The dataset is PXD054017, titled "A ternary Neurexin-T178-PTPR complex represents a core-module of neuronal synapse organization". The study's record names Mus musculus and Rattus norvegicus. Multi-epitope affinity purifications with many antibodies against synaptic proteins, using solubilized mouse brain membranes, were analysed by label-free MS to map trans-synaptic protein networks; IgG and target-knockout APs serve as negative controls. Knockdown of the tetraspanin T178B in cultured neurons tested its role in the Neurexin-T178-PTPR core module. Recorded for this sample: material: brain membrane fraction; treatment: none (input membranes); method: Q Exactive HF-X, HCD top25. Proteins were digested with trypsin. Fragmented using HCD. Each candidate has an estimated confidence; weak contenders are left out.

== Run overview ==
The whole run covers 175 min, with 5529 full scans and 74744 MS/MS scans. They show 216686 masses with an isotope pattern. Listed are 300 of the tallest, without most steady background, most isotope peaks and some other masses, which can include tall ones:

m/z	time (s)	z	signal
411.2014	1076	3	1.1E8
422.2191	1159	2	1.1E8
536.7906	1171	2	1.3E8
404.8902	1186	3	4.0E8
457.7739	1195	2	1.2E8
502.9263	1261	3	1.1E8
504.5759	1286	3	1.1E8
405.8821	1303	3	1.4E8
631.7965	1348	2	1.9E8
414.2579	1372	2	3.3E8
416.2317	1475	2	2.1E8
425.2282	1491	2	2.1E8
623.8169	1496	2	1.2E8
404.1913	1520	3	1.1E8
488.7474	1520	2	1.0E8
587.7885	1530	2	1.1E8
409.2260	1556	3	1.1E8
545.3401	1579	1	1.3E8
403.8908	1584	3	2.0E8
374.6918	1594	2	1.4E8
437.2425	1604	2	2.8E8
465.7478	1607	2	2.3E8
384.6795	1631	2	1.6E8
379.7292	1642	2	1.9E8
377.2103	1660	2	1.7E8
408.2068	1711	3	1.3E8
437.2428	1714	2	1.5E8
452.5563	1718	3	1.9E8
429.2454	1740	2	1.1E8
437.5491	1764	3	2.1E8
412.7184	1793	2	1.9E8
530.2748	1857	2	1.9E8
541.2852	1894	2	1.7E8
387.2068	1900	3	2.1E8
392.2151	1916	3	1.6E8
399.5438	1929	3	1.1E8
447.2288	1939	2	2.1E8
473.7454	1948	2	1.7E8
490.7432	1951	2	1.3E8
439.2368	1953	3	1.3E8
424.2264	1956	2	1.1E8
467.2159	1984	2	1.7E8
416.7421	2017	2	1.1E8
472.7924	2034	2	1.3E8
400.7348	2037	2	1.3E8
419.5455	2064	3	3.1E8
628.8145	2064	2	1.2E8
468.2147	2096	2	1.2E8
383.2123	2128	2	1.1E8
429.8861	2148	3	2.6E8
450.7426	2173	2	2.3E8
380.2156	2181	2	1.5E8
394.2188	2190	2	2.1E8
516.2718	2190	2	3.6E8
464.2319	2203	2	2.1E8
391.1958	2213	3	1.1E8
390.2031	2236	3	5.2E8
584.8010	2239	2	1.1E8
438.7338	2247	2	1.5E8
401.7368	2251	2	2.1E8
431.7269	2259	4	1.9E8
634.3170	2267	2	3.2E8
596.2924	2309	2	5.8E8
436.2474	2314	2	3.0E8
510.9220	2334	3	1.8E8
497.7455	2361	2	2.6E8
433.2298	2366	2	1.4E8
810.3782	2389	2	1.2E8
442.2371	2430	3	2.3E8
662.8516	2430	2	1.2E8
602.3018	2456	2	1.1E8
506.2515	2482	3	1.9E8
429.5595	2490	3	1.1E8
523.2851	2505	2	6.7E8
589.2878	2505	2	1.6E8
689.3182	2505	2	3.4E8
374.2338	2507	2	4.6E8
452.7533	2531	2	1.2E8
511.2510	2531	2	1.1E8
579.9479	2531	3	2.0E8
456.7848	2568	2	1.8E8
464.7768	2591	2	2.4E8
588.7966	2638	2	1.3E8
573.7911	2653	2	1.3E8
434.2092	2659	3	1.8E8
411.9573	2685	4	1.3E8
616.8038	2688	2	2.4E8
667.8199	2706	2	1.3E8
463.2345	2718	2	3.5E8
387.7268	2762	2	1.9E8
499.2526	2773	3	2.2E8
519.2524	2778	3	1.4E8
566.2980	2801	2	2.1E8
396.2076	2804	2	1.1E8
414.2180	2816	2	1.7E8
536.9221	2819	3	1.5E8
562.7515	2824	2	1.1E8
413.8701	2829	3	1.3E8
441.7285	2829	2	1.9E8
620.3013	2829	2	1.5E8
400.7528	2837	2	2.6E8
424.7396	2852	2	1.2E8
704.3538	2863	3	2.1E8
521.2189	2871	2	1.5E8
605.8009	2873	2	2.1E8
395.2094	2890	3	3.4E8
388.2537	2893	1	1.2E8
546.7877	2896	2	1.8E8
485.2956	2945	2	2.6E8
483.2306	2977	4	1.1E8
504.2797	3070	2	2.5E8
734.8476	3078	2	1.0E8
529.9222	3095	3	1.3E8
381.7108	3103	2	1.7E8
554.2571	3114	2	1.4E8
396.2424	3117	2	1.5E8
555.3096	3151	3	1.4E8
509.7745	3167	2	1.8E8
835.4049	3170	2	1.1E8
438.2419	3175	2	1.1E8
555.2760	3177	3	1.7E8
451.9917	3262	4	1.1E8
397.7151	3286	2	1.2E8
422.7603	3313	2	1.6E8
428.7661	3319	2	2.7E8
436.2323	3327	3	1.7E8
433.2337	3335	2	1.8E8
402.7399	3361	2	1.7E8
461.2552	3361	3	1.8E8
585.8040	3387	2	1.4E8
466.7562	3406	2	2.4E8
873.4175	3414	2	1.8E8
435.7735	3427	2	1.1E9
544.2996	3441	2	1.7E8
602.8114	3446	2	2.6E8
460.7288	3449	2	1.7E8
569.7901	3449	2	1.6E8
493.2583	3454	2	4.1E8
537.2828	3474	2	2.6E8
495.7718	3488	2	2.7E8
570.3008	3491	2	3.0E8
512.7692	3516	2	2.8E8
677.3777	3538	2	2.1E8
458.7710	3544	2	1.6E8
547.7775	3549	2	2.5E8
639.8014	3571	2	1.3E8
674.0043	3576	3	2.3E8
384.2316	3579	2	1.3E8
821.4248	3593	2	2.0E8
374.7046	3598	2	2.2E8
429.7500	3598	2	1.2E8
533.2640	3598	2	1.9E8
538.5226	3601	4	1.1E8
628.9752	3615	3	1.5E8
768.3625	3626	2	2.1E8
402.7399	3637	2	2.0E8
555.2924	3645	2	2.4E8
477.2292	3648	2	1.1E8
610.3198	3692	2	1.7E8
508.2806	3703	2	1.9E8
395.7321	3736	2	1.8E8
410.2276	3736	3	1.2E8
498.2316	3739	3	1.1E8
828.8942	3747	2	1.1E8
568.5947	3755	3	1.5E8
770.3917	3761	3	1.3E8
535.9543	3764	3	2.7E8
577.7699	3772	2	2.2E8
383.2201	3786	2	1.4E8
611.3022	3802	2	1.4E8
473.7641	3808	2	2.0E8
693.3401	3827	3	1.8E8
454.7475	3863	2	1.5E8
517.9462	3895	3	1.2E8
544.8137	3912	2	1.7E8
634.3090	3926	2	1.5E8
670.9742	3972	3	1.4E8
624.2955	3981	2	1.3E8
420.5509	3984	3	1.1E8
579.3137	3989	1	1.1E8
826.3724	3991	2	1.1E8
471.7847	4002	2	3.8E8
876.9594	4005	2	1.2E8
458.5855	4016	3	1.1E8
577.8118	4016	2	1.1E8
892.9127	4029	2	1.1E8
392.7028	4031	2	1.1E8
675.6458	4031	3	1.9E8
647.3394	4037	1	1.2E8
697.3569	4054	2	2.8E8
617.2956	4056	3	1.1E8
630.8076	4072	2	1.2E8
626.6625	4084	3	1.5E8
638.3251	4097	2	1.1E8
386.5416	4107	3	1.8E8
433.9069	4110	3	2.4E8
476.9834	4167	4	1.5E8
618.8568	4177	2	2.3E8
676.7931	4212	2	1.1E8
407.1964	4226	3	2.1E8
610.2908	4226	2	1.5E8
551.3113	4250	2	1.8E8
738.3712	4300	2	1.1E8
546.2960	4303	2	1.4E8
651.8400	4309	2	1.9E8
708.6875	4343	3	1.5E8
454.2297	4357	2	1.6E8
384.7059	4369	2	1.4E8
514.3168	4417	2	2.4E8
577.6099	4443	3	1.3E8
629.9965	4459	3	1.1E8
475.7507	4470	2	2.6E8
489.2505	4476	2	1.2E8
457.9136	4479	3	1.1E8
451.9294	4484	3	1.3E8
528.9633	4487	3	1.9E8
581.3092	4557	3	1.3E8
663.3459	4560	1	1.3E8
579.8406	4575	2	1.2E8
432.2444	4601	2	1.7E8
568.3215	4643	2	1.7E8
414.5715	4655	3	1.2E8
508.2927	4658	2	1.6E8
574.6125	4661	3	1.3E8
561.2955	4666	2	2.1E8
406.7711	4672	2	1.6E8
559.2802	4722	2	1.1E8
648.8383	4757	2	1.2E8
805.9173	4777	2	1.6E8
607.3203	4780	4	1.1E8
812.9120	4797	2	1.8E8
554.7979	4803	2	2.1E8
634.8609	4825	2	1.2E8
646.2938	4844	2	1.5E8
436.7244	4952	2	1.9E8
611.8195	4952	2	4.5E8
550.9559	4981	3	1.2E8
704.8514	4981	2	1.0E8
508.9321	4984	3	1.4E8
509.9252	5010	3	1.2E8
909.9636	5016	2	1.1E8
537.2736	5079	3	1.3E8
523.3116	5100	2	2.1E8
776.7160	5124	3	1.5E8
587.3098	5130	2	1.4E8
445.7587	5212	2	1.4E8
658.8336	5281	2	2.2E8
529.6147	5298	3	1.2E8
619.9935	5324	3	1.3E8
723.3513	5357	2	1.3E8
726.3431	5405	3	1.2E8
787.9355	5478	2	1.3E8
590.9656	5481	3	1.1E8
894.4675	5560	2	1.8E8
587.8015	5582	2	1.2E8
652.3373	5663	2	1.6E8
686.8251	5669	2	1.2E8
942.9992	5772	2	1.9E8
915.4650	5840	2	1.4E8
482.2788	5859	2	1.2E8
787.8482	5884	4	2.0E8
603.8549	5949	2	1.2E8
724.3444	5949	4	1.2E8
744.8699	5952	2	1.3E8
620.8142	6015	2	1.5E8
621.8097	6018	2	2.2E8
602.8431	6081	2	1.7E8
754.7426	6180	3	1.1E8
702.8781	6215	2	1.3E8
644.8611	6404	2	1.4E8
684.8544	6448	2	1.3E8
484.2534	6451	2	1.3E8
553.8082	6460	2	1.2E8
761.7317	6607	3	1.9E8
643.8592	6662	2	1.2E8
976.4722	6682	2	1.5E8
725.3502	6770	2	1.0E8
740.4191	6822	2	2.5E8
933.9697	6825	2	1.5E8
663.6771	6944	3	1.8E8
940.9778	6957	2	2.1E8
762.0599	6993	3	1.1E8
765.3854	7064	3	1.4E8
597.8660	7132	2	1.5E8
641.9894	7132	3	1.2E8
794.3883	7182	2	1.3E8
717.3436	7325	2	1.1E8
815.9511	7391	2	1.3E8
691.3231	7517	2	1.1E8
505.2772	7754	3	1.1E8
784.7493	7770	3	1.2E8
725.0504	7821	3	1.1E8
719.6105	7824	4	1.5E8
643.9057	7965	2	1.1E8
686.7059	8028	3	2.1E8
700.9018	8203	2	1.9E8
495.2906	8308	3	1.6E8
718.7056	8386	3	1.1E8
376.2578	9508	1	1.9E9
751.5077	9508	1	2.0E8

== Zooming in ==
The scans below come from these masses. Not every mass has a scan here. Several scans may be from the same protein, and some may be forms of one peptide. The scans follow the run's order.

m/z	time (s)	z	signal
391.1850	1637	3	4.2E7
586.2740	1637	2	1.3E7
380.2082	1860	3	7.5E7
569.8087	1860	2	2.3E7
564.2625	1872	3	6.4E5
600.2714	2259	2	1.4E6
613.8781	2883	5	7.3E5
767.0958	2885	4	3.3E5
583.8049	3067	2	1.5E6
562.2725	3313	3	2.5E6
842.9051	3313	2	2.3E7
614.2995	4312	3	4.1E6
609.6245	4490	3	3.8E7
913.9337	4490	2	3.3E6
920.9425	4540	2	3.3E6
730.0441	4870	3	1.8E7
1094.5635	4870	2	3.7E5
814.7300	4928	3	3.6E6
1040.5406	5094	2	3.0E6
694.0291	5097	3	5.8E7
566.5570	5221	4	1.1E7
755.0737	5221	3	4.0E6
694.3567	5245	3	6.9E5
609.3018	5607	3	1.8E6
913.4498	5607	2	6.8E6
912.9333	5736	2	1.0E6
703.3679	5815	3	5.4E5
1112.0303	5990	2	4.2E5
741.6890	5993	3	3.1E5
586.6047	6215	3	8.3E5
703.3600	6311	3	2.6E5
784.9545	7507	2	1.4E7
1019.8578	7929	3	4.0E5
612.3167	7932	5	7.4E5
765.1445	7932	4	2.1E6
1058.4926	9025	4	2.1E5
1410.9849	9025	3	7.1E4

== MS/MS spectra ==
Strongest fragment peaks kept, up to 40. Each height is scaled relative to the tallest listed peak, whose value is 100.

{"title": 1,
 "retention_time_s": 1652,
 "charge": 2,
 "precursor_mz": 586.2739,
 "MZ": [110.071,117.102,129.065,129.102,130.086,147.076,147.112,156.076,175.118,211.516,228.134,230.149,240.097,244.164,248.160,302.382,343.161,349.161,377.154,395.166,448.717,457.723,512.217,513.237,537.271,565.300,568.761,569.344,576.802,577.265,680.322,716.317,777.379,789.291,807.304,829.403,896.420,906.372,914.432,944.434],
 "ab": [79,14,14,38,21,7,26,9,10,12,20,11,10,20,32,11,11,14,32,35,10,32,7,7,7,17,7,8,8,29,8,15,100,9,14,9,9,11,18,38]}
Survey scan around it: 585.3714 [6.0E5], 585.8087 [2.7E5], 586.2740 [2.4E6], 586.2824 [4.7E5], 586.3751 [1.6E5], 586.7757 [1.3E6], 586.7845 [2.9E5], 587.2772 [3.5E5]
Rank 1: EQHPDMSVTK - near certain, 99%
Peak labels:
m/z 110.07: immonium H
m/z 129.10: y1-H2O
m/z 130.09: y1-NH3
m/z 147.11: y1
m/z 230.15: y2-H2O
m/z 240.10: b2-H2O
m/z 248.16: y2
m/z 377.15: b3-H2O
m/z 395.17: b3
m/z 448.72: y8-H2O 2+
m/z 457.72: y8 2+
m/z 565.30: y5
m/z 577.27: p-H2O 2+
m/z 680.32: y6
m/z 777.38: y7
m/z 807.30: b7-H2O
m/z 896.42: y8-H2O
m/z 906.37: b8-H2O
m/z 914.43: y8

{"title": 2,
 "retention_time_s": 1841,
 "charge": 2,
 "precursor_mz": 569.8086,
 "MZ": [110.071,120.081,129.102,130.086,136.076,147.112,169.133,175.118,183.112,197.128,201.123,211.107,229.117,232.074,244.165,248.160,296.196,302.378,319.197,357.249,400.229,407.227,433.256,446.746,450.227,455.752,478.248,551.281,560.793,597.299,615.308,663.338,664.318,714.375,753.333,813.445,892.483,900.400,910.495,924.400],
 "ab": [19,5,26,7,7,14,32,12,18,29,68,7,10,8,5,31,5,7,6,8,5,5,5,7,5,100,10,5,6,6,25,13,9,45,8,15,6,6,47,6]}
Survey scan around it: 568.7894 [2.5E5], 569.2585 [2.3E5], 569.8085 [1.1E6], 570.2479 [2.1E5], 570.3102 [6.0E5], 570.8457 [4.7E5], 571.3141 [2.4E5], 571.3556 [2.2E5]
Rank 1: EVPVVHTETK - near certain, 99%
Peak labels:
m/z 110.07: immonium H
m/z 129.10: y1-H2O
m/z 130.09: y1-NH3
m/z 147.11: y1
m/z 169.13: internal-VP-CO
m/z 197.13: internal-VP
m/z 201.12: a2
m/z 211.11: b2-H2O
m/z 229.12: b2
m/z 248.16: y2
m/z 296.20: internal-VPV
m/z 407.23: y7 2+
m/z 433.26: internal-PVVH
m/z 446.75: y8-H2O 2+
m/z 455.75: y8 2+
m/z 478.25: y4
m/z 597.30: y5-H2O
m/z 615.31: y5
m/z 663.34: internal-PVVHTE
m/z 714.38: y6
m/z 813.45: y7
m/z 892.48: y8-H2O
m/z 910.50: y8

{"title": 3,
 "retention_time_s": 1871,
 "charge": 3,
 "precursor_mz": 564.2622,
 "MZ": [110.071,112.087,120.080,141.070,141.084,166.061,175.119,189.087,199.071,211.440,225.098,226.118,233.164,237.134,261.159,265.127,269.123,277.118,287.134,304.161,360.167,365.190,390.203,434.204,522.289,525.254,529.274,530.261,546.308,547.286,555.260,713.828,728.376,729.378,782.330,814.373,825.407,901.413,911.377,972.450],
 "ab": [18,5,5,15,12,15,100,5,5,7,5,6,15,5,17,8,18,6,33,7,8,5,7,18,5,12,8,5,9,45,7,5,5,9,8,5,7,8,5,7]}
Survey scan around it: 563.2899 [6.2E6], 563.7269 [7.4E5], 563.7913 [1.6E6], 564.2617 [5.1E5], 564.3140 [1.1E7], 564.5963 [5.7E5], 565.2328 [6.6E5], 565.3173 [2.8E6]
Rank 1: [+27.9949]-HVMSVHASGDASHTAR - toss-up, 40%
Peak labels:
m/z 110.07: immonium H
m/z 112.09: immonium R-NH3
m/z 166.06: b1
m/z 175.12: y1
m/z 237.13: a2
m/z 265.13: b2
m/z 360.17: b6 2+
m/z 555.26: y11 2+
m/z 713.83: y14 2+
m/z 814.37: y8
m/z 901.41: y9
m/z 972.45: y10

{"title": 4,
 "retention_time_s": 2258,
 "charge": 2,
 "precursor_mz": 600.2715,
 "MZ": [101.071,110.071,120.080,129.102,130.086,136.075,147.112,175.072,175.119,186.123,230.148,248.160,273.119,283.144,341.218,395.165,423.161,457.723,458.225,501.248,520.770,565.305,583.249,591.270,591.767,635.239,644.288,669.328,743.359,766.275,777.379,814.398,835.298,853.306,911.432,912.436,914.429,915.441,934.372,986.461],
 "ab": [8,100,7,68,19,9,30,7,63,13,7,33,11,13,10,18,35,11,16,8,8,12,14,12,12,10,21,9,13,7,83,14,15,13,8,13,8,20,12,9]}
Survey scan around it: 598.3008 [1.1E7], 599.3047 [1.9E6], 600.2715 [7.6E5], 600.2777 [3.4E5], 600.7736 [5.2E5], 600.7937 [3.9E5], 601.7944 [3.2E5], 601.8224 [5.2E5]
Compared with scan 1, this peptide measures about 28.00 Da heavier. The peaks in common include scan 1's y1, y2, y5, y7, y8 and y8 2+. Moved by the same mass: scan 1's b3 to 423.16.
Rank 1: [+27.9949]-EQHPDMSVTK - likely, 80%
Peak labels:
m/z 101.07: immonium Q
m/z 110.07: immonium H
m/z 129.10: y1-H2O
m/z 130.09: y1-NH3
m/z 147.11: y1
m/z 230.15: y2-H2O
m/z 248.16: y2
m/z 395.17: a3
m/z 423.16: b3
m/z 457.72: y8 2+
m/z 565.31: y5
m/z 591.27: p-H2O 2+
m/z 591.77: p-H2O 2+ 13C
m/z 635.24: b5
m/z 766.28: b6
m/z 777.38: y7
m/z 835.30: b7-H2O
m/z 853.31: b7
m/z 914.43: y8
m/z 934.37: b8-H2O

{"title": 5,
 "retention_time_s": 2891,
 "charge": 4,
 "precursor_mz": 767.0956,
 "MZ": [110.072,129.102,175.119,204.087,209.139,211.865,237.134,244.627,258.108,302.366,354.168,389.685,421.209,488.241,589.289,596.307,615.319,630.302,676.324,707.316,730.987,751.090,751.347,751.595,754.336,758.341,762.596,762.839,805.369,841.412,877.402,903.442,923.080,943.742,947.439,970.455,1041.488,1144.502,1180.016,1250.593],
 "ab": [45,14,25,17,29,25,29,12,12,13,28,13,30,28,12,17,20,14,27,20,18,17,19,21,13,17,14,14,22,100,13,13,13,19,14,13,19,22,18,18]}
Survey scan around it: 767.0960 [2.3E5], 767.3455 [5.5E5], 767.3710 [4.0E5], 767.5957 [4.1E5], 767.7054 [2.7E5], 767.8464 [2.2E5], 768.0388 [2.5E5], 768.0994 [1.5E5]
Rank 1: HVM[+15.9949]SVHASGDASHTARDEVDAAESTPTDR - very likely, 90%
Peak labels:
m/z 110.07: immonium H
m/z 175.12: y1
m/z 209.14: a2
m/z 237.13: b2
m/z 244.63: y4 2+
m/z 258.11: internal-DAA
m/z 354.17: b6 2+
m/z 389.69: b7 2+
m/z 488.24: y4
m/z 589.29: y5
m/z 676.32: y6
m/z 751.09: p-CH4SO 4+
m/z 751.35: p-CH4SO 4+ 13C
m/z 751.60: p-CH4SO 4+ 13C2
m/z 754.34: b22 3+
m/z 762.60: p-H2O 4+
m/z 762.84: p-NH3 4+
m/z 805.37: y7
m/z 943.74: y27 3+
m/z 947.44: y9
m/z 1144.50: y22 2+
m/z 1180.02: y23 2+

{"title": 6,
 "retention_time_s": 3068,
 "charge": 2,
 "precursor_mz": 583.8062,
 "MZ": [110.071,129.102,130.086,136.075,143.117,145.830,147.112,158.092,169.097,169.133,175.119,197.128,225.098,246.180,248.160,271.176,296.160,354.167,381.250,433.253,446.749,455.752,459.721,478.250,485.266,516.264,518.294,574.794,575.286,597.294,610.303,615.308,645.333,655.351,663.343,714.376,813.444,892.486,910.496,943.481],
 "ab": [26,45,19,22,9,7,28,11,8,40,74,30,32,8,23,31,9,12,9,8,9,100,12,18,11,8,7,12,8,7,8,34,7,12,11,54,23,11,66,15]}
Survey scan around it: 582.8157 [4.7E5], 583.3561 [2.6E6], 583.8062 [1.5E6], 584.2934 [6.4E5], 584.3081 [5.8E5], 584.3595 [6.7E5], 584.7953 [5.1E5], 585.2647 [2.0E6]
Against scan 2, this peptide measures about 28.00 Da heavier. Recurring here: scan 2's y1, y2, y4, y5, y6, y7, y8 and y8 2+.
Rank 1: [+27.9949]-EVPVVHTETK - very likely, 85%
Peak labels:
m/z 110.07: immonium H
m/z 129.10: y1-H2O
m/z 130.09: y1-NH3
m/z 147.11: y1
m/z 169.13: internal-VP-CO
m/z 197.13: internal-VP
m/z 248.16: y2
m/z 354.17: b3
m/z 433.25: internal-PVVH
m/z 446.75: y8-H2O 2+
m/z 455.75: y8 2+
m/z 478.25: y4
m/z 574.79: p-H2O 2+
m/z 575.29: p-NH3 2+
m/z 597.29: y5-H2O
m/z 615.31: y5
m/z 663.34: internal-PVVHTE
m/z 714.38: y6
m/z 813.44: y7
m/z 892.49: y8-H2O
m/z 910.50: y8

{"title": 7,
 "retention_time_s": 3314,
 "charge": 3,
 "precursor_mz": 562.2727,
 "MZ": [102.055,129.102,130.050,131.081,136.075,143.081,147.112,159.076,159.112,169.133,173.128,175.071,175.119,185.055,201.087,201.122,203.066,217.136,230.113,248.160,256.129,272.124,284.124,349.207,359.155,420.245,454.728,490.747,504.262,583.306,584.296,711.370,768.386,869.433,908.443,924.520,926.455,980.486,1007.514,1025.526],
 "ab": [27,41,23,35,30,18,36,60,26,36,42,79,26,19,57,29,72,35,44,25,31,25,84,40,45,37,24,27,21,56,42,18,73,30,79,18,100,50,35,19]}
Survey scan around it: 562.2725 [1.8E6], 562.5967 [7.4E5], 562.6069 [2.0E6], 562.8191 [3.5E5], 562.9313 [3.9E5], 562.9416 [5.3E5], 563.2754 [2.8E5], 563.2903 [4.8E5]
Rank 1: DSVSAAEVGTGQYATTK - near certain, 99%
Peak labels:
m/z 102.06: immonium E
m/z 129.10: y1-H2O
m/z 131.08: internal-SA-CO
m/z 136.08: immonium Y
m/z 143.08: internal-AA
m/z 147.11: y1
m/z 159.08: internal-SA
m/z 175.07: a2
m/z 185.06: b2-H2O
m/z 201.09: internal-AE
m/z 203.07: b2
m/z 230.11: internal-SAA
m/z 248.16: y2
m/z 272.12: internal-AAE
m/z 284.12: b3-H2O
m/z 349.21: y3
m/z 359.16: internal-SAAE
m/z 420.25: y4
m/z 454.73: y9-H2O 2+
m/z 504.26: y10-H2O 2+
m/z 583.31: y5
m/z 711.37: y6
m/z 768.39: y7
m/z 869.43: y8
m/z 908.44: y9-H2O
m/z 926.46: y9
m/z 1007.51: y10-H2O
m/z 1025.53: y10

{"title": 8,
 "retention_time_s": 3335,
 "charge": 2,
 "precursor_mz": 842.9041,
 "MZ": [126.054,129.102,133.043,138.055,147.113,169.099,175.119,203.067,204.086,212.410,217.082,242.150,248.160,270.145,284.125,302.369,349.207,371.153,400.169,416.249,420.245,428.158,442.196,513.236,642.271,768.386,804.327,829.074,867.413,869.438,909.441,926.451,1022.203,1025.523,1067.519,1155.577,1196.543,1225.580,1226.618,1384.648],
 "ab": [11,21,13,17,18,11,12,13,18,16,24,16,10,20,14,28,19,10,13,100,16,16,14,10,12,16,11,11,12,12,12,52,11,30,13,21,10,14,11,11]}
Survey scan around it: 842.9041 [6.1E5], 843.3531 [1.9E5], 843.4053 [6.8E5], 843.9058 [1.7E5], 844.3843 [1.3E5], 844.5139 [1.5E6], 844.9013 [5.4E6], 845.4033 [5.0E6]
Same neutral mass as scan 7, at another charge and at about the same time. The peaks in common include that scan's y1, y2, y3, y4, y7, y8, y9 and y10.
Rank 1: DSVSAAEVGTGQYATTK - near certain, 99%
Peak labels:
m/z 129.10: y1-H2O
m/z 147.11: y1
m/z 203.07: b2
m/z 248.16: y2
m/z 284.13: b3-H2O
m/z 349.21: y3
m/z 371.15: b4-H2O
m/z 420.25: y4
m/z 442.20: b5-H2O
m/z 513.24: b6-H2O
m/z 642.27: b7-H2O
m/z 768.39: y7
m/z 869.44: y8
m/z 909.44: y9-NH3
m/z 926.45: y9
m/z 1025.52: y10

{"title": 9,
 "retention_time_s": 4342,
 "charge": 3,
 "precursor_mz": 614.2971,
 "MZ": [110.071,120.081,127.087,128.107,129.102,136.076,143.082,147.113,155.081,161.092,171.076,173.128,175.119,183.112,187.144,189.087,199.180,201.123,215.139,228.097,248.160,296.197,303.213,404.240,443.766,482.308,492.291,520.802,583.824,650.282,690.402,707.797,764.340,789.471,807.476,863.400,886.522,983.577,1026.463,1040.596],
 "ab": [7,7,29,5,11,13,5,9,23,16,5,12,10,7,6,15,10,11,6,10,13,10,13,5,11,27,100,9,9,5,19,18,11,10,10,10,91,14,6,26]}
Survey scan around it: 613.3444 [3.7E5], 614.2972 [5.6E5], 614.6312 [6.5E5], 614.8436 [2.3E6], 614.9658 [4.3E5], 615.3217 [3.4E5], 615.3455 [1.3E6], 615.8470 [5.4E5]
Rank 1: unassigned

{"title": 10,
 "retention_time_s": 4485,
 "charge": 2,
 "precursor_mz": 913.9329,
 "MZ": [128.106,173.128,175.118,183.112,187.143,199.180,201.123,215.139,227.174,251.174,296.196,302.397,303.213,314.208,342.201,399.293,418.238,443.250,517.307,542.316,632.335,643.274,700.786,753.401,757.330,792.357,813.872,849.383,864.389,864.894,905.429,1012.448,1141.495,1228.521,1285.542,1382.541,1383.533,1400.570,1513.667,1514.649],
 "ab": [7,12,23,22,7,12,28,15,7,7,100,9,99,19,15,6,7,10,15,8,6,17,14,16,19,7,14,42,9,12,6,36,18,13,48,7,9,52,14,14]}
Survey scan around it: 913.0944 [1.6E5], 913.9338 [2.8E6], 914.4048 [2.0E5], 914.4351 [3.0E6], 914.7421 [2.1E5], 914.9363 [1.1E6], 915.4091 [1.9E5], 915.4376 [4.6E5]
Rank 1: VTLLDGSEYGC[+57.0215]DVDKR - near certain, 99%
Peak labels:
m/z 173.13: a2
m/z 175.12: y1
m/z 183.11: b2-H2O
m/z 187.14: internal-TL-CO
m/z 199.18: internal-LL-CO
m/z 201.12: b2
m/z 215.14: internal-TL
m/z 227.17: internal-LL
m/z 296.20: b3-H2O
m/z 303.21: y2
m/z 314.21: b3
m/z 342.20: internal-LLD
m/z 418.24: y3
m/z 443.25: internal-TLLD
m/z 517.31: y4
m/z 542.32: b5
m/z 632.34: y5
m/z 643.27: y11 2+
m/z 700.79: y12 2+
m/z 757.33: y13 2+
m/z 792.36: y6
m/z 813.87: y14 2+
m/z 849.38: y7
m/z 864.39: y15 2+
m/z 864.89: y15 2+ 13C
m/z 1012.45: y8
m/z 1141.50: y9
m/z 1228.52: y10
m/z 1285.54: y11
m/z 1383.53: y12-NH3
m/z 1400.57: y12

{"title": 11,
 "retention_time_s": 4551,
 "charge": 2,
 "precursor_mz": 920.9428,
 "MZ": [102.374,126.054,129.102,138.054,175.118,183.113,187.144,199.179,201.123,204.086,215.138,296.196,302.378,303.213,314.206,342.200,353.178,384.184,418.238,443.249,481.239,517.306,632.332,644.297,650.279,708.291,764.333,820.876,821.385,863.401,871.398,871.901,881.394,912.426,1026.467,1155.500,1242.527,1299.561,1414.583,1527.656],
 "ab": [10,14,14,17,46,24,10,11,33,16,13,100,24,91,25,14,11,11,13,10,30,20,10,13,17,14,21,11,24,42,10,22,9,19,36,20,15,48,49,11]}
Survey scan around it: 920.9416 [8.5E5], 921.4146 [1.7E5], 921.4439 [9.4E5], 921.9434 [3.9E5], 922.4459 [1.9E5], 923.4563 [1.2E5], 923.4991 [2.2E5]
Relative to scan 10, this peptide measures about 14.02 Da heavier. The peaks in common include that scan's b2, b3, y1, y2, y3, y4 and y5. Moved by the same mass: scan 10's y7 to 863.40, y8 to 1026.47, y9 to 1155.50, y10 to 1242.53, y11 to 1299.56.
Rank 1: VTLLDGSEYGC[+71.0371]DVDKR - likely, 75%
Peak labels:
m/z 175.12: y1
m/z 183.11: b2-H2O
m/z 187.14: internal-TL-CO
m/z 201.12: b2
m/z 215.14: internal-TL
m/z 296.20: b3-H2O
m/z 303.21: y2
m/z 314.21: b3
m/z 342.20: internal-LLD
m/z 418.24: y3
m/z 443.25: internal-TLLD
m/z 517.31: y4
m/z 632.33: y5
m/z 650.28: y11 2+
m/z 764.33: y13 2+
m/z 820.88: y14 2+
m/z 863.40: y7
m/z 871.40: y15 2+
m/z 912.43: p-NH3 2+
m/z 1026.47: y8
m/z 1155.50: y9
m/z 1242.53: y10
m/z 1299.56: y11
m/z 1414.58: y12
m/z 1527.66: y13

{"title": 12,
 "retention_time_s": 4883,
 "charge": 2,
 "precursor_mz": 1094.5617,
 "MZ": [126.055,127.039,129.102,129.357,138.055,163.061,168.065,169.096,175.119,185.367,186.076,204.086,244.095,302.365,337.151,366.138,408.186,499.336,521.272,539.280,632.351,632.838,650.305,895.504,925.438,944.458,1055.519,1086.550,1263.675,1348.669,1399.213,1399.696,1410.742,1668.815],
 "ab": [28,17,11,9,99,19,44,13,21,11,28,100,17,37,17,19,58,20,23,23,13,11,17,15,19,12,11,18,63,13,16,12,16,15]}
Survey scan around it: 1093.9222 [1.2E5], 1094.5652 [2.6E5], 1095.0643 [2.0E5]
Rank 1: [-17.0265]-QQPALEQFPEAAAHSTPVKR - very likely, 90%
Peak labels:
m/z 175.12: y1
m/z 337.15: b3
m/z 408.19: b4
m/z 499.34: y4
m/z 521.27: b5
m/z 539.28: internal-PALEQ
m/z 632.35: y12 2+
m/z 650.31: b6
m/z 895.50: y8
m/z 925.44: b8
m/z 1263.68: y12
m/z 1410.74: y13

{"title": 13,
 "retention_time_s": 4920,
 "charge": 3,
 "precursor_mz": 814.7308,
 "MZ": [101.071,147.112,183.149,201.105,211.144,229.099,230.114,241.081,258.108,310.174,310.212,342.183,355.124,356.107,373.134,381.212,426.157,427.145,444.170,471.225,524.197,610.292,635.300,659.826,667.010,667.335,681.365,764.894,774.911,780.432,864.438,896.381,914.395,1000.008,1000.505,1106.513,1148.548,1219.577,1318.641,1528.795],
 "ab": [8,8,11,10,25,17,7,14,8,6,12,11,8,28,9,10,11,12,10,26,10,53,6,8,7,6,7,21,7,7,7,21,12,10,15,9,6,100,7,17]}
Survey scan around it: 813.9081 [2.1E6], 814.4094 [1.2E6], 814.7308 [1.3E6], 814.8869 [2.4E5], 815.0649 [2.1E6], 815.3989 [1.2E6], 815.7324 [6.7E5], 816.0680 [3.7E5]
Rank 1: QEDAPMIEPLVPEETKQSSGEK - very likely, 90%
Peak labels:
m/z 101.07: a1
m/z 147.11: y1
m/z 183.15: internal-PL-CO
m/z 201.11: internal-PM-CO
m/z 211.14: internal-PL
m/z 229.10: internal-PM
m/z 230.11: a2
m/z 241.08: b2-NH3
m/z 258.11: b2
m/z 310.21: internal-PLV
m/z 342.18: internal-PMI
m/z 355.12: b3-H2O
m/z 356.11: b3-NH3
m/z 373.13: b3
m/z 426.16: b4-H2O
m/z 427.15: b4-NH3
m/z 444.17: b4
m/z 471.23: internal-PMIE
m/z 524.20: b5-NH3
m/z 610.29: y11 2+
m/z 635.30: y6
m/z 659.83: y12 2+
m/z 681.37: internal-PMIEPL
m/z 764.89: y14 2+
m/z 864.44: y8
m/z 896.38: b8-H2O
m/z 914.40: b8
m/z 1000.01: y18 2+
m/z 1000.51: y18 2+ 13C
m/z 1106.51: b10-H2O
m/z 1219.58: y11
m/z 1318.64: y12
m/z 1528.80: y14

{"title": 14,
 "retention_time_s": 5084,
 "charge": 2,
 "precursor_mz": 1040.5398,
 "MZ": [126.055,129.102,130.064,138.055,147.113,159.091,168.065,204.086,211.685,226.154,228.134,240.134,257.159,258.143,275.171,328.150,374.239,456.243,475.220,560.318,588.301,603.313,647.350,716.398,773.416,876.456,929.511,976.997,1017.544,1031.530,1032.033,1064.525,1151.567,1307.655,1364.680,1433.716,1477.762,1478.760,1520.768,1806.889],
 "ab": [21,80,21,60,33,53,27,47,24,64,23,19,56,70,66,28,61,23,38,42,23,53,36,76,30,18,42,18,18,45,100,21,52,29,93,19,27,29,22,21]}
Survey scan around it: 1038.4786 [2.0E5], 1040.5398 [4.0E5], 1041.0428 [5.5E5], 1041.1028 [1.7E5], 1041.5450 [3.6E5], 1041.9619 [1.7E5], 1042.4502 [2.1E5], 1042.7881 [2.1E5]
Rank 1: KPTEFIGGVSSTTQSWVQK - near certain, 99%
Peak labels:
m/z 129.10: y1-H2O
m/z 147.11: y1
m/z 159.09: immonium W
m/z 226.15: b2
m/z 228.13: internal-VQ
m/z 257.16: y2-H2O
m/z 258.14: y2-NH3
m/z 275.17: y2
m/z 328.15: internal-PTE
m/z 374.24: y3
m/z 456.24: b4
m/z 475.22: internal-PTEF
m/z 560.32: y4
m/z 588.30: internal-PTEFI
m/z 603.31: b5
m/z 647.35: y5
m/z 716.40: b6
m/z 773.42: b7
m/z 876.46: y7
m/z 929.51: b9
m/z 1031.53: p-H2O 2+
m/z 1032.03: p-NH3 2+
m/z 1151.57: y10
m/z 1307.66: y12
m/z 1364.68: y13
m/z 1433.72: b14
m/z 1477.76: y14
m/z 1478.76: y14 13C
m/z 1520.77: b15

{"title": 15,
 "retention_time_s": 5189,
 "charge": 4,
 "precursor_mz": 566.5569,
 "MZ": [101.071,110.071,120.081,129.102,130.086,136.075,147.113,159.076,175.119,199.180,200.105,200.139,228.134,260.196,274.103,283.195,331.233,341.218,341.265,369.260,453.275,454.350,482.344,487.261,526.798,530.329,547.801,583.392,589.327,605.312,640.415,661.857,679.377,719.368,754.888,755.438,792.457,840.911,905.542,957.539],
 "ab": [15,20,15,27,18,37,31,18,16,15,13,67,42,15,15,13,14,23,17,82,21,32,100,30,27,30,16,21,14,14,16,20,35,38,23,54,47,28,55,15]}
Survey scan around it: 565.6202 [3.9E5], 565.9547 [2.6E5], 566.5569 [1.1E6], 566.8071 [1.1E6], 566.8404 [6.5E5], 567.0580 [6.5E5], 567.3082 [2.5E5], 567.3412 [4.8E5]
Rank 1: RIVITGDADIDHDQALAQAIK - near certain, 99%
Peak labels:
m/z 101.07: immonium Q
m/z 110.07: immonium H
m/z 129.10: y1-H2O
m/z 130.09: y1-NH3
m/z 147.11: y1
m/z 159.08: internal-TG
m/z 200.11: internal-QA
m/z 260.20: y2
m/z 274.10: internal-TGD
m/z 283.20: b5-H2O 2+
m/z 331.23: y3
m/z 341.27: a3
m/z 369.26: b3
m/z 454.35: a4
m/z 482.34: b4
m/z 530.33: y5
m/z 547.80: y10 2+
m/z 583.39: b5
m/z 605.31: y11 2+
m/z 640.42: b6
m/z 661.86: y12 2+
m/z 719.37: y13 2+
m/z 754.89: y14 2+
m/z 755.44: b7
m/z 840.91: y16 2+
m/z 957.54: y9

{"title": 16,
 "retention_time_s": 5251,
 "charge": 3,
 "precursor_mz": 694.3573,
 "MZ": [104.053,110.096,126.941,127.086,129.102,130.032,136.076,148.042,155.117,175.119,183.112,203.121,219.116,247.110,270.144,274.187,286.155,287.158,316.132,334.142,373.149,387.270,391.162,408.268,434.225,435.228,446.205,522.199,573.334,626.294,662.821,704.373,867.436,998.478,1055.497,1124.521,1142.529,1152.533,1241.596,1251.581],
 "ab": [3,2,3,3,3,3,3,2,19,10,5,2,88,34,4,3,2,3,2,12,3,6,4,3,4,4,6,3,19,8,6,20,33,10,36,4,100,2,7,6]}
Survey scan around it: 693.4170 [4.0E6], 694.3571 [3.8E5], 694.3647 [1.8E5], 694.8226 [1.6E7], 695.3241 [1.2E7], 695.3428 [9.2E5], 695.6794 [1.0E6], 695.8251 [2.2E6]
Rank 1: unidentified

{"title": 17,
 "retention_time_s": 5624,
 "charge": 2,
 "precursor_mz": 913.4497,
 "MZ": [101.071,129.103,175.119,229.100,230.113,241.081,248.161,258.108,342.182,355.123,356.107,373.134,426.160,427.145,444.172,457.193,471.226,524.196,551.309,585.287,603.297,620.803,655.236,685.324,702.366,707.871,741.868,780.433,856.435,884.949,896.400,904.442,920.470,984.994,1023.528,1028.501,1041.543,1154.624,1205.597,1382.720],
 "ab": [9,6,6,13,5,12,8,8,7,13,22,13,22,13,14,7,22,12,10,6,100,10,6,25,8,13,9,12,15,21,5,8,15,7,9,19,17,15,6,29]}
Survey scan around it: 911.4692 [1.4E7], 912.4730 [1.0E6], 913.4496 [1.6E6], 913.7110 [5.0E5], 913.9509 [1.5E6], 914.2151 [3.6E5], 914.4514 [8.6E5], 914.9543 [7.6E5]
Relative to scan 13, this peptide measures about 616.29 Da lighter. Shared peaks include scan 13's b2, b3 and b4. Shifted by that mass: that scan's y11 to 603.30 (y5 here), y12 to 702.37 (y6 here).
Rank 1: QEDAPMIEPLVPEETK - near certain, 99%
Peak labels:
m/z 101.07: a1
m/z 129.10: y1-H2O
m/z 229.10: internal-PM
m/z 230.11: a2
m/z 241.08: b2-NH3
m/z 248.16: y2
m/z 258.11: b2
m/z 342.18: internal-PMI
m/z 355.12: b3-H2O
m/z 356.11: b3-NH3
m/z 373.13: b3
m/z 426.16: b4-H2O
m/z 427.15: b4-NH3
m/z 444.17: b4
m/z 457.19: internal-PEET
m/z 471.23: internal-PMIE
m/z 524.20: b5-NH3
m/z 585.29: y5-H2O
m/z 603.30: y5
m/z 655.24: b6-NH3
m/z 702.37: y6
m/z 904.44: p-H2O 2+
m/z 1023.53: y9-H2O
m/z 1041.54: y9
m/z 1154.62: y10
m/z 1382.72: y12

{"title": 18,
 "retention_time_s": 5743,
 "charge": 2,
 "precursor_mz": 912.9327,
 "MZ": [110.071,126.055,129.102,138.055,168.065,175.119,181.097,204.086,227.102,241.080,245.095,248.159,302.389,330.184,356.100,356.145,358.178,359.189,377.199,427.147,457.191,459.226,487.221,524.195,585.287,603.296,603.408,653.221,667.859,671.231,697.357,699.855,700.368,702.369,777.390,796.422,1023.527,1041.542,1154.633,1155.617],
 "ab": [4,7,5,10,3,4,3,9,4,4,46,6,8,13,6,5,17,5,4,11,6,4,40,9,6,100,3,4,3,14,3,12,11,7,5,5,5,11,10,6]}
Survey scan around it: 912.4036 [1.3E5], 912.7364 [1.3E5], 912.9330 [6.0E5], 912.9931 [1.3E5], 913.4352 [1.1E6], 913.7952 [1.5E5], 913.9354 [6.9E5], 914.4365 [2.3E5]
Compared with scan 17, the neutral mass is about 1.03 Da lighter. Recurring here: that scan's y2, y5, y6, y9 and y10.
Rank 1: [-17.0265]-QEDAPM[+15.9949]IEPLVPEETK - near certain, 99%
Peak labels:
m/z 129.10: y1-H2O
m/z 227.10: internal-EP
m/z 241.08: b2
m/z 245.10: internal-PM[+15.9949]
m/z 248.16: y2
m/z 356.10: b3
m/z 356.15: internal-PEE
m/z 358.18: internal-PM[+15.9949]I
m/z 359.19: y3-H2O
m/z 377.20: y3
m/z 427.15: b4
m/z 457.19: internal-PEET
m/z 487.22: internal-PM[+15.9949]IE
m/z 524.20: b5
m/z 585.29: y5-H2O
m/z 603.30: y5
m/z 653.22: b6-H2O
m/z 667.86: y12-CH4SO 2+
m/z 671.23: b6
m/z 697.36: internal-PM[+15.9949]IEPL
m/z 699.86: y12 2+
m/z 700.37: y12 2+ 13C
m/z 702.37: y6
m/z 1023.53: y9-H2O
m/z 1041.54: y9
m/z 1154.63: y10
m/z 1155.62: y10 13C

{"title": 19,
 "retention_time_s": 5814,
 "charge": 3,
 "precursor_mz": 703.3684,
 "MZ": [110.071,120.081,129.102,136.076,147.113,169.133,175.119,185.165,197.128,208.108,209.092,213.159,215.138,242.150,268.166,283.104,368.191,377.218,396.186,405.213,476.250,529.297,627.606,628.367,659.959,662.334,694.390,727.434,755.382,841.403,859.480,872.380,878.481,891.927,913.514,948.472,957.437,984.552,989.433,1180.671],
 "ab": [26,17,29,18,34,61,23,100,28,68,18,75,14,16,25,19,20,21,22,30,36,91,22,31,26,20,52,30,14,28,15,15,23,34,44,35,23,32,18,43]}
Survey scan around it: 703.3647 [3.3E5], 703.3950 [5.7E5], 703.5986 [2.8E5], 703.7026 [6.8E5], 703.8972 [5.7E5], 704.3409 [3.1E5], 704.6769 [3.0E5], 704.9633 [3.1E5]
Rank 1: IVITGDADIDHDQ[+0.9840]ALAQAIK - toss-up, 45% or IVITGDADIDHDQALAQ[+0.9840]AIK - long shot, 35%
Same sequence; the site is what is uncertain.
Peak labels (best match):
m/z 110.07: immonium H
m/z 129.10: y1-H2O
m/z 147.11: y1
m/z 185.17: a2
m/z 213.16: b2
m/z 755.38: y14 2+
m/z 841.40: y16 2+
m/z 891.93: y17 2+
m/z 948.47: y18 2+

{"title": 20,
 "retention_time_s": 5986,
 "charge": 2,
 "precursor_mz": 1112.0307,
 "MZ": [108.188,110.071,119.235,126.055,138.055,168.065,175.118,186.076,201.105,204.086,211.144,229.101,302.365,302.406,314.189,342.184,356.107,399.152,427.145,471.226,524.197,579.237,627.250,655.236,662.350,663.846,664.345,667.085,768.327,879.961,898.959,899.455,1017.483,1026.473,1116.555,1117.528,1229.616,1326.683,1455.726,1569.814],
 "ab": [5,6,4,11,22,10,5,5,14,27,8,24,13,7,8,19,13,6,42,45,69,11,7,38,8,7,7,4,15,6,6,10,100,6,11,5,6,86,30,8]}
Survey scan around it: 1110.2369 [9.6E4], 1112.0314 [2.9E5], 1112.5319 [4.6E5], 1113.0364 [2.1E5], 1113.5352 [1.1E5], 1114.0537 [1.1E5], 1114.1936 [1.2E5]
Relative to scan 18, the neutral mass is about 398.20 Da heavier. The peaks in common include scan 18's b3, b4 and b5. Shifted by that mass, divided by the ion's charge: scan 18's y12 2+ to 898.96 (y15 2+ here).
Rank 1: [-17.0265]-QEDAPMIEPLVPEETKEER - near certain, 99%
Peak labels:
m/z 175.12: y1
m/z 201.11: internal-PM-CO
m/z 211.14: internal-PL
m/z 229.10: internal-PM
m/z 342.18: internal-PMI
m/z 356.11: b3
m/z 399.15: a4
m/z 427.15: b4
m/z 471.23: internal-PMIE
m/z 524.20: b5
m/z 627.25: a6
m/z 655.24: b6
m/z 662.35: y5
m/z 663.85: y11 2+
m/z 664.35: y11 2+ 13C
m/z 768.33: b7
m/z 898.96: y15 2+
m/z 899.46: y15 2+ 13C
m/z 1017.48: y8
m/z 1116.56: y9
m/z 1326.68: y11
m/z 1455.73: y12

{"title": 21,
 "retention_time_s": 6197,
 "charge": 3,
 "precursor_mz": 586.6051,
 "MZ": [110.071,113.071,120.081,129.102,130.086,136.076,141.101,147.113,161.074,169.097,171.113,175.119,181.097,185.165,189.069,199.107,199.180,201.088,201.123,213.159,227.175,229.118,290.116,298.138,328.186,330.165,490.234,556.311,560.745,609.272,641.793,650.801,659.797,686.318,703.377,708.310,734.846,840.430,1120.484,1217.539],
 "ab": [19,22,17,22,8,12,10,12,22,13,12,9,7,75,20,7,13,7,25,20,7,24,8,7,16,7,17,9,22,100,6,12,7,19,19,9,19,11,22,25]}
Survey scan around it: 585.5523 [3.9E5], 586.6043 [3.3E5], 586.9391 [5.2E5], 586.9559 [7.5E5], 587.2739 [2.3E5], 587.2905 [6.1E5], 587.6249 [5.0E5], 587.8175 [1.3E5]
Rank 1: GMTPAEAEMHFLE[-18.0106]NAK - very likely, 85%
Peak labels:
m/z 110.07: immonium H
m/z 120.08: immonium F
m/z 129.10: y1-H2O
m/z 130.09: y1-NH3
m/z 147.11: y1
m/z 161.07: a2
m/z 189.07: b2
m/z 201.12: y2-NH3
m/z 290.12: b3
m/z 298.14: internal-PAE
m/z 490.23: y13 3+
m/z 556.31: y5
m/z 641.79: y11-H2O 2+
m/z 650.80: y11 2+
m/z 686.32: y12 2+
m/z 703.38: y6
m/z 734.85: y13 2+
m/z 840.43: y7

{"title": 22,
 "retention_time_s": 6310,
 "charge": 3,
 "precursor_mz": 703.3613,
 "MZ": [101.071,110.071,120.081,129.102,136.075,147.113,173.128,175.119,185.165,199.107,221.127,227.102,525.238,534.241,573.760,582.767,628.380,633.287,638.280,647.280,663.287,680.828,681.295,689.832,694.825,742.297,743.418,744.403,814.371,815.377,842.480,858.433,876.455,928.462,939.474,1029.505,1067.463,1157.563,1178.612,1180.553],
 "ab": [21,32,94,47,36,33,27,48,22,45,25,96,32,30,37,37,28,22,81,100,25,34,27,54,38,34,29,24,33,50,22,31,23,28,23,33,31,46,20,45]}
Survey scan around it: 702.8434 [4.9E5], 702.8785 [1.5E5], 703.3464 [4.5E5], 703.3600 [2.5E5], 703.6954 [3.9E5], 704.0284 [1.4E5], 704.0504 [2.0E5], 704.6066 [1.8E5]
Rank 1: K[+27.9949]PTEFIGGVSSTTQSWVQK - long shot, 30% or KPT[+27.9949]EFIGGVSSTTQSWVQK - long shot, 10%
Same sequence; the site is what is uncertain.
Peak labels (best match):
m/z 101.07: immonium Q
m/z 120.08: immonium F
m/z 129.10: a1
m/z 147.11: y1
m/z 744.40: b6
m/z 858.43: b8
m/z 876.46: y7
m/z 939.47: b9-H2O

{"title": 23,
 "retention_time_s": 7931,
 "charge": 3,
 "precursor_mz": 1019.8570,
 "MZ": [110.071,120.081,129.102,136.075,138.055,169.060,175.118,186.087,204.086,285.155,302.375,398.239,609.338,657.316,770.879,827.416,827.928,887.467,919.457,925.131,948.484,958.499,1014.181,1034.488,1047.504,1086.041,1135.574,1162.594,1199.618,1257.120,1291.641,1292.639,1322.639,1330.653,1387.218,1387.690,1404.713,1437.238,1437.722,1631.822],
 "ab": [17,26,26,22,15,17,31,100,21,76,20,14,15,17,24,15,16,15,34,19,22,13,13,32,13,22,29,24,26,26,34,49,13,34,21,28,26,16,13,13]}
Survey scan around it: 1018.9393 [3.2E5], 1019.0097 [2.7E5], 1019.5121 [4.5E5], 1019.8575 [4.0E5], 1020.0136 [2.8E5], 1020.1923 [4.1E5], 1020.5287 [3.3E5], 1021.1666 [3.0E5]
Rank 1: GQVLFDKVC[+57.0215]EHLNLLEKDYFGLTYR - near certain, 99%
Peak labels:
m/z 110.07: immonium H
m/z 120.08: immonium F
m/z 136.08: immonium Y
m/z 169.06: b2-NH3
m/z 175.12: y1
m/z 186.09: b2
m/z 285.16: b3
m/z 398.24: b4
m/z 609.34: y5
m/z 657.32: b11 2+
m/z 770.88: b13 2+
m/z 827.42: b14 2+
m/z 827.93: b14 2+ 13C
m/z 887.47: b8
m/z 919.46: y7
m/z 925.13: y22 3+
m/z 948.48: b16 2+
m/z 1014.18: p-NH3 3+
m/z 1034.49: y8
m/z 1047.50: b9
m/z 1086.04: y17 2+
m/z 1135.57: y18 2+
m/z 1162.59: y9
m/z 1199.62: y19 2+
m/z 1257.12: y20 2+
m/z 1291.64: y10
m/z 1292.64: y10 13C
m/z 1330.65: y21 2+
m/z 1387.22: y22 2+
m/z 1387.69: y11-NH3
m/z 1404.71: y11
m/z 1631.82: y13

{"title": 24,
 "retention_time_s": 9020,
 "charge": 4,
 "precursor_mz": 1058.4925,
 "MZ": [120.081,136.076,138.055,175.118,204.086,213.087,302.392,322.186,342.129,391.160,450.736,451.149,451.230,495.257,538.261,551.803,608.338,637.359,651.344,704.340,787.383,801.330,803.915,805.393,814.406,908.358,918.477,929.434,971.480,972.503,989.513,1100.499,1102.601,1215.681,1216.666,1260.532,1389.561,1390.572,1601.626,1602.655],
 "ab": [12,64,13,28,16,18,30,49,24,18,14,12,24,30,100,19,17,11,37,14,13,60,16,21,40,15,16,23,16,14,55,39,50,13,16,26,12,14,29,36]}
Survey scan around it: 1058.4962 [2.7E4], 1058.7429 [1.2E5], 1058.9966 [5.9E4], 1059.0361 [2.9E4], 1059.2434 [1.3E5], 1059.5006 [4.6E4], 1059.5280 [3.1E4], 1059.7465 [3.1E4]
Rank 1: LPC[+57.0215]SFVTLALLGSYTVQSELGDYDPDEC[+57.0215]GNDYISEFR - very likely, 90%
Peak labels:
m/z 120.08: immonium F
m/z 136.08: immonium Y
m/z 175.12: y1
m/z 213.09: internal-DP
m/z 322.19: y2
m/z 342.13: internal-PDE
m/z 451.15: internal-GDYD
m/z 451.23: y3
m/z 538.26: y4
m/z 651.34: y5
m/z 704.34: b6
m/z 787.38: b7-H2O
m/z 801.33: y13 2+
m/z 805.39: b7
m/z 814.41: y6
m/z 918.48: b8
m/z 929.43: y7
m/z 989.51: b9
m/z 1100.50: y9
m/z 1102.60: b10
m/z 1215.68: b11
m/z 1216.67: b11 13C
m/z 1260.53: y10
m/z 1389.56: y11
m/z 1390.57: y11 13C

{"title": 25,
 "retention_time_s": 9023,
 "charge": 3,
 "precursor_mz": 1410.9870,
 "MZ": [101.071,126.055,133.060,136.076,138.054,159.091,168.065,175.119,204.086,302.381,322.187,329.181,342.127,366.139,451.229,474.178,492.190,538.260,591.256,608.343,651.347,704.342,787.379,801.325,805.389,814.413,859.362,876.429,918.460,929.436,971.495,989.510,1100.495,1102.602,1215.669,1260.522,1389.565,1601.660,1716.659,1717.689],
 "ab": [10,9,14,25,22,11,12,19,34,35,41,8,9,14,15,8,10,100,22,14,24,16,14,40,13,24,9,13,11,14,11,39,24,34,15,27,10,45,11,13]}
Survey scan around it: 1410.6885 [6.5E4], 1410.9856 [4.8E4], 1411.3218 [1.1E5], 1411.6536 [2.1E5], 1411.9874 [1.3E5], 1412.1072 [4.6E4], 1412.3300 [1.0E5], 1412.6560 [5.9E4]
Same neutral mass as scan 24, at another charge and at about the same time. Recurring here: that scan's y4, y5, y6, y7, y9, y10, y11 and y13 2+.
Rank 1: LPC[+57.0215]SFVTLALLGSYTVQSELGDYDPDEC[+57.0215]GNDYISEFR - very likely, 90%
Peak labels:
m/z 101.07: immonium Q
m/z 136.08: immonium Y
m/z 175.12: y1
m/z 322.19: y2
m/z 329.18: internal-TVQ
m/z 342.13: internal-PDE
m/z 451.23: y3
m/z 492.19: internal-PC[+57.0215]SF
m/z 538.26: y4
m/z 591.26: internal-PC[+57.0215]SFV
m/z 651.35: y5
m/z 704.34: b6
m/z 787.38: b7-H2O
m/z 801.33: y13 2+
m/z 805.39: b7
m/z 814.41: y6
m/z 918.46: b8
m/z 929.44: y7
m/z 971.50: b9-H2O
m/z 989.51: b9
m/z 1100.50: y9
m/z 1102.60: b10
m/z 1215.67: b11
m/z 1260.52: y10
m/z 1389.57: y11
m/z 1601.66: y13
m/z 1716.66: y14
m/z 1717.69: y14 13C

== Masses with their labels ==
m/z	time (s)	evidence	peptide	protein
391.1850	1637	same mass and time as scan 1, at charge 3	EQHPDMSVTK	Epb41l3 (or a close relative)
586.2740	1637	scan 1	EQHPDMSVTK	Epb41l3 (or a close relative)
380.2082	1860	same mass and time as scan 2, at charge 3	EVPVVHTETK	Epb41l3
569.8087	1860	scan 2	EVPVVHTETK	Epb41l3
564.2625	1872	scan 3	[+27.9949]-HVMSVHASGDASHTAR (only a guess)	Epb41l3, if the peptide is right
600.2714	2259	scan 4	[+27.9949]-EQHPDMSVTK (uncertain)	Epb41l3 (or a close relative), if the peptide is right
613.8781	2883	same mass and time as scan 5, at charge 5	HVM[+15.9949]SVHASGDASHTARDEVDAAESTPTDR	Epb41l3
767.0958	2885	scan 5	HVM[+15.9949]SVHASGDASHTARDEVDAAESTPTDR	Epb41l3
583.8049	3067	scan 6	[+27.9949]-EVPVVHTETK	Epb41l3
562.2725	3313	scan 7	DSVSAAEVGTGQYATTK	Epb41l3
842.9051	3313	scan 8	DSVSAAEVGTGQYATTK	Epb41l3
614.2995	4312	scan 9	not assigned	-
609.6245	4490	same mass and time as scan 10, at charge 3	VTLLDGSEYGC[+57.0215]DVDKR	Epb41l3
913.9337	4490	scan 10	VTLLDGSEYGC[+57.0215]DVDKR	Epb41l3
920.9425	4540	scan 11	VTLLDGSEYGC[+71.0371]DVDKR (uncertain)	Epb41l3, if the peptide is right
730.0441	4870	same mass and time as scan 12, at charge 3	[-17.0265]-QQPALEQFPEAAAHSTPVKR	Epb41l3
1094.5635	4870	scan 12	[-17.0265]-QQPALEQFPEAAAHSTPVKR	Epb41l3
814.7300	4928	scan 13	QEDAPMIEPLVPEETKQSSGEK	Epb41l3
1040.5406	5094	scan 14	KPTEFIGGVSSTTQSWVQK	Epb41l3
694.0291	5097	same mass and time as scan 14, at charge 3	KPTEFIGGVSSTTQSWVQK	Epb41l3
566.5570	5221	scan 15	RIVITGDADIDHDQALAQAIK	Epb41l3
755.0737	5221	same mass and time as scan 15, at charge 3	RIVITGDADIDHDQALAQAIK	Epb41l3
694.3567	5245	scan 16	not assigned	-
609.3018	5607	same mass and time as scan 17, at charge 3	QEDAPMIEPLVPEETK	Epb41l3
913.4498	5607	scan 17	QEDAPMIEPLVPEETK	Epb41l3
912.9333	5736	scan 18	[-17.0265]-QEDAPM[+15.9949]IEPLVPEETK	Epb41l3
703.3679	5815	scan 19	IVITGDADIDHDQ[+0.9840]ALAQAIK (only a guess)	Epb41l3, if the peptide is right
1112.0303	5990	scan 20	[-17.0265]-QEDAPMIEPLVPEETKEER	a variant or close relative of Epb41l3
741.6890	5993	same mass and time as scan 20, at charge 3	[-17.0265]-QEDAPMIEPLVPEETKEER	a variant or close relative of Epb41l3
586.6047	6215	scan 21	GMTPAEAEMHFLE[-18.0106]NAK	Epb41l3
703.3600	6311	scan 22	K[+27.9949]PTEFIGGVSSTTQSWVQK (only a guess)	Epb41l3, if the peptide is right
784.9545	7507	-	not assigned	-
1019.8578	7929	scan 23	GQVLFDKVC[+57.0215]EHLNLLEKDYFGLTYR	Epb41l3
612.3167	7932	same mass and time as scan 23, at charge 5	GQVLFDKVC[+57.0215]EHLNLLEKDYFGLTYR	Epb41l3
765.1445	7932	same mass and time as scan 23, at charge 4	GQVLFDKVC[+57.0215]EHLNLLEKDYFGLTYR	Epb41l3
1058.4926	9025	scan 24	LPC[+57.0215]SFVTLALLGSYTVQSELGDYDPDEC[+57.0215]GNDYISEFR	Epb41l3
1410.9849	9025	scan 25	LPC[+57.0215]SFVTLALLGSYTVQSELGDYDPDEC[+57.0215]GNDYISEFR	Epb41l3

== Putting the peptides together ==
- Scans 1, 2, 5, 6, 7, 8, 10, 12, 13, 14, 15, 17, 18, 20, 21, 23, 24 and 25: 14 peptides of Band 4.1-like protein 3 (Epb41l3, Q9WV92) or of its close relatives. Scans 3, 4, 11, 19 and 22 may belong here too.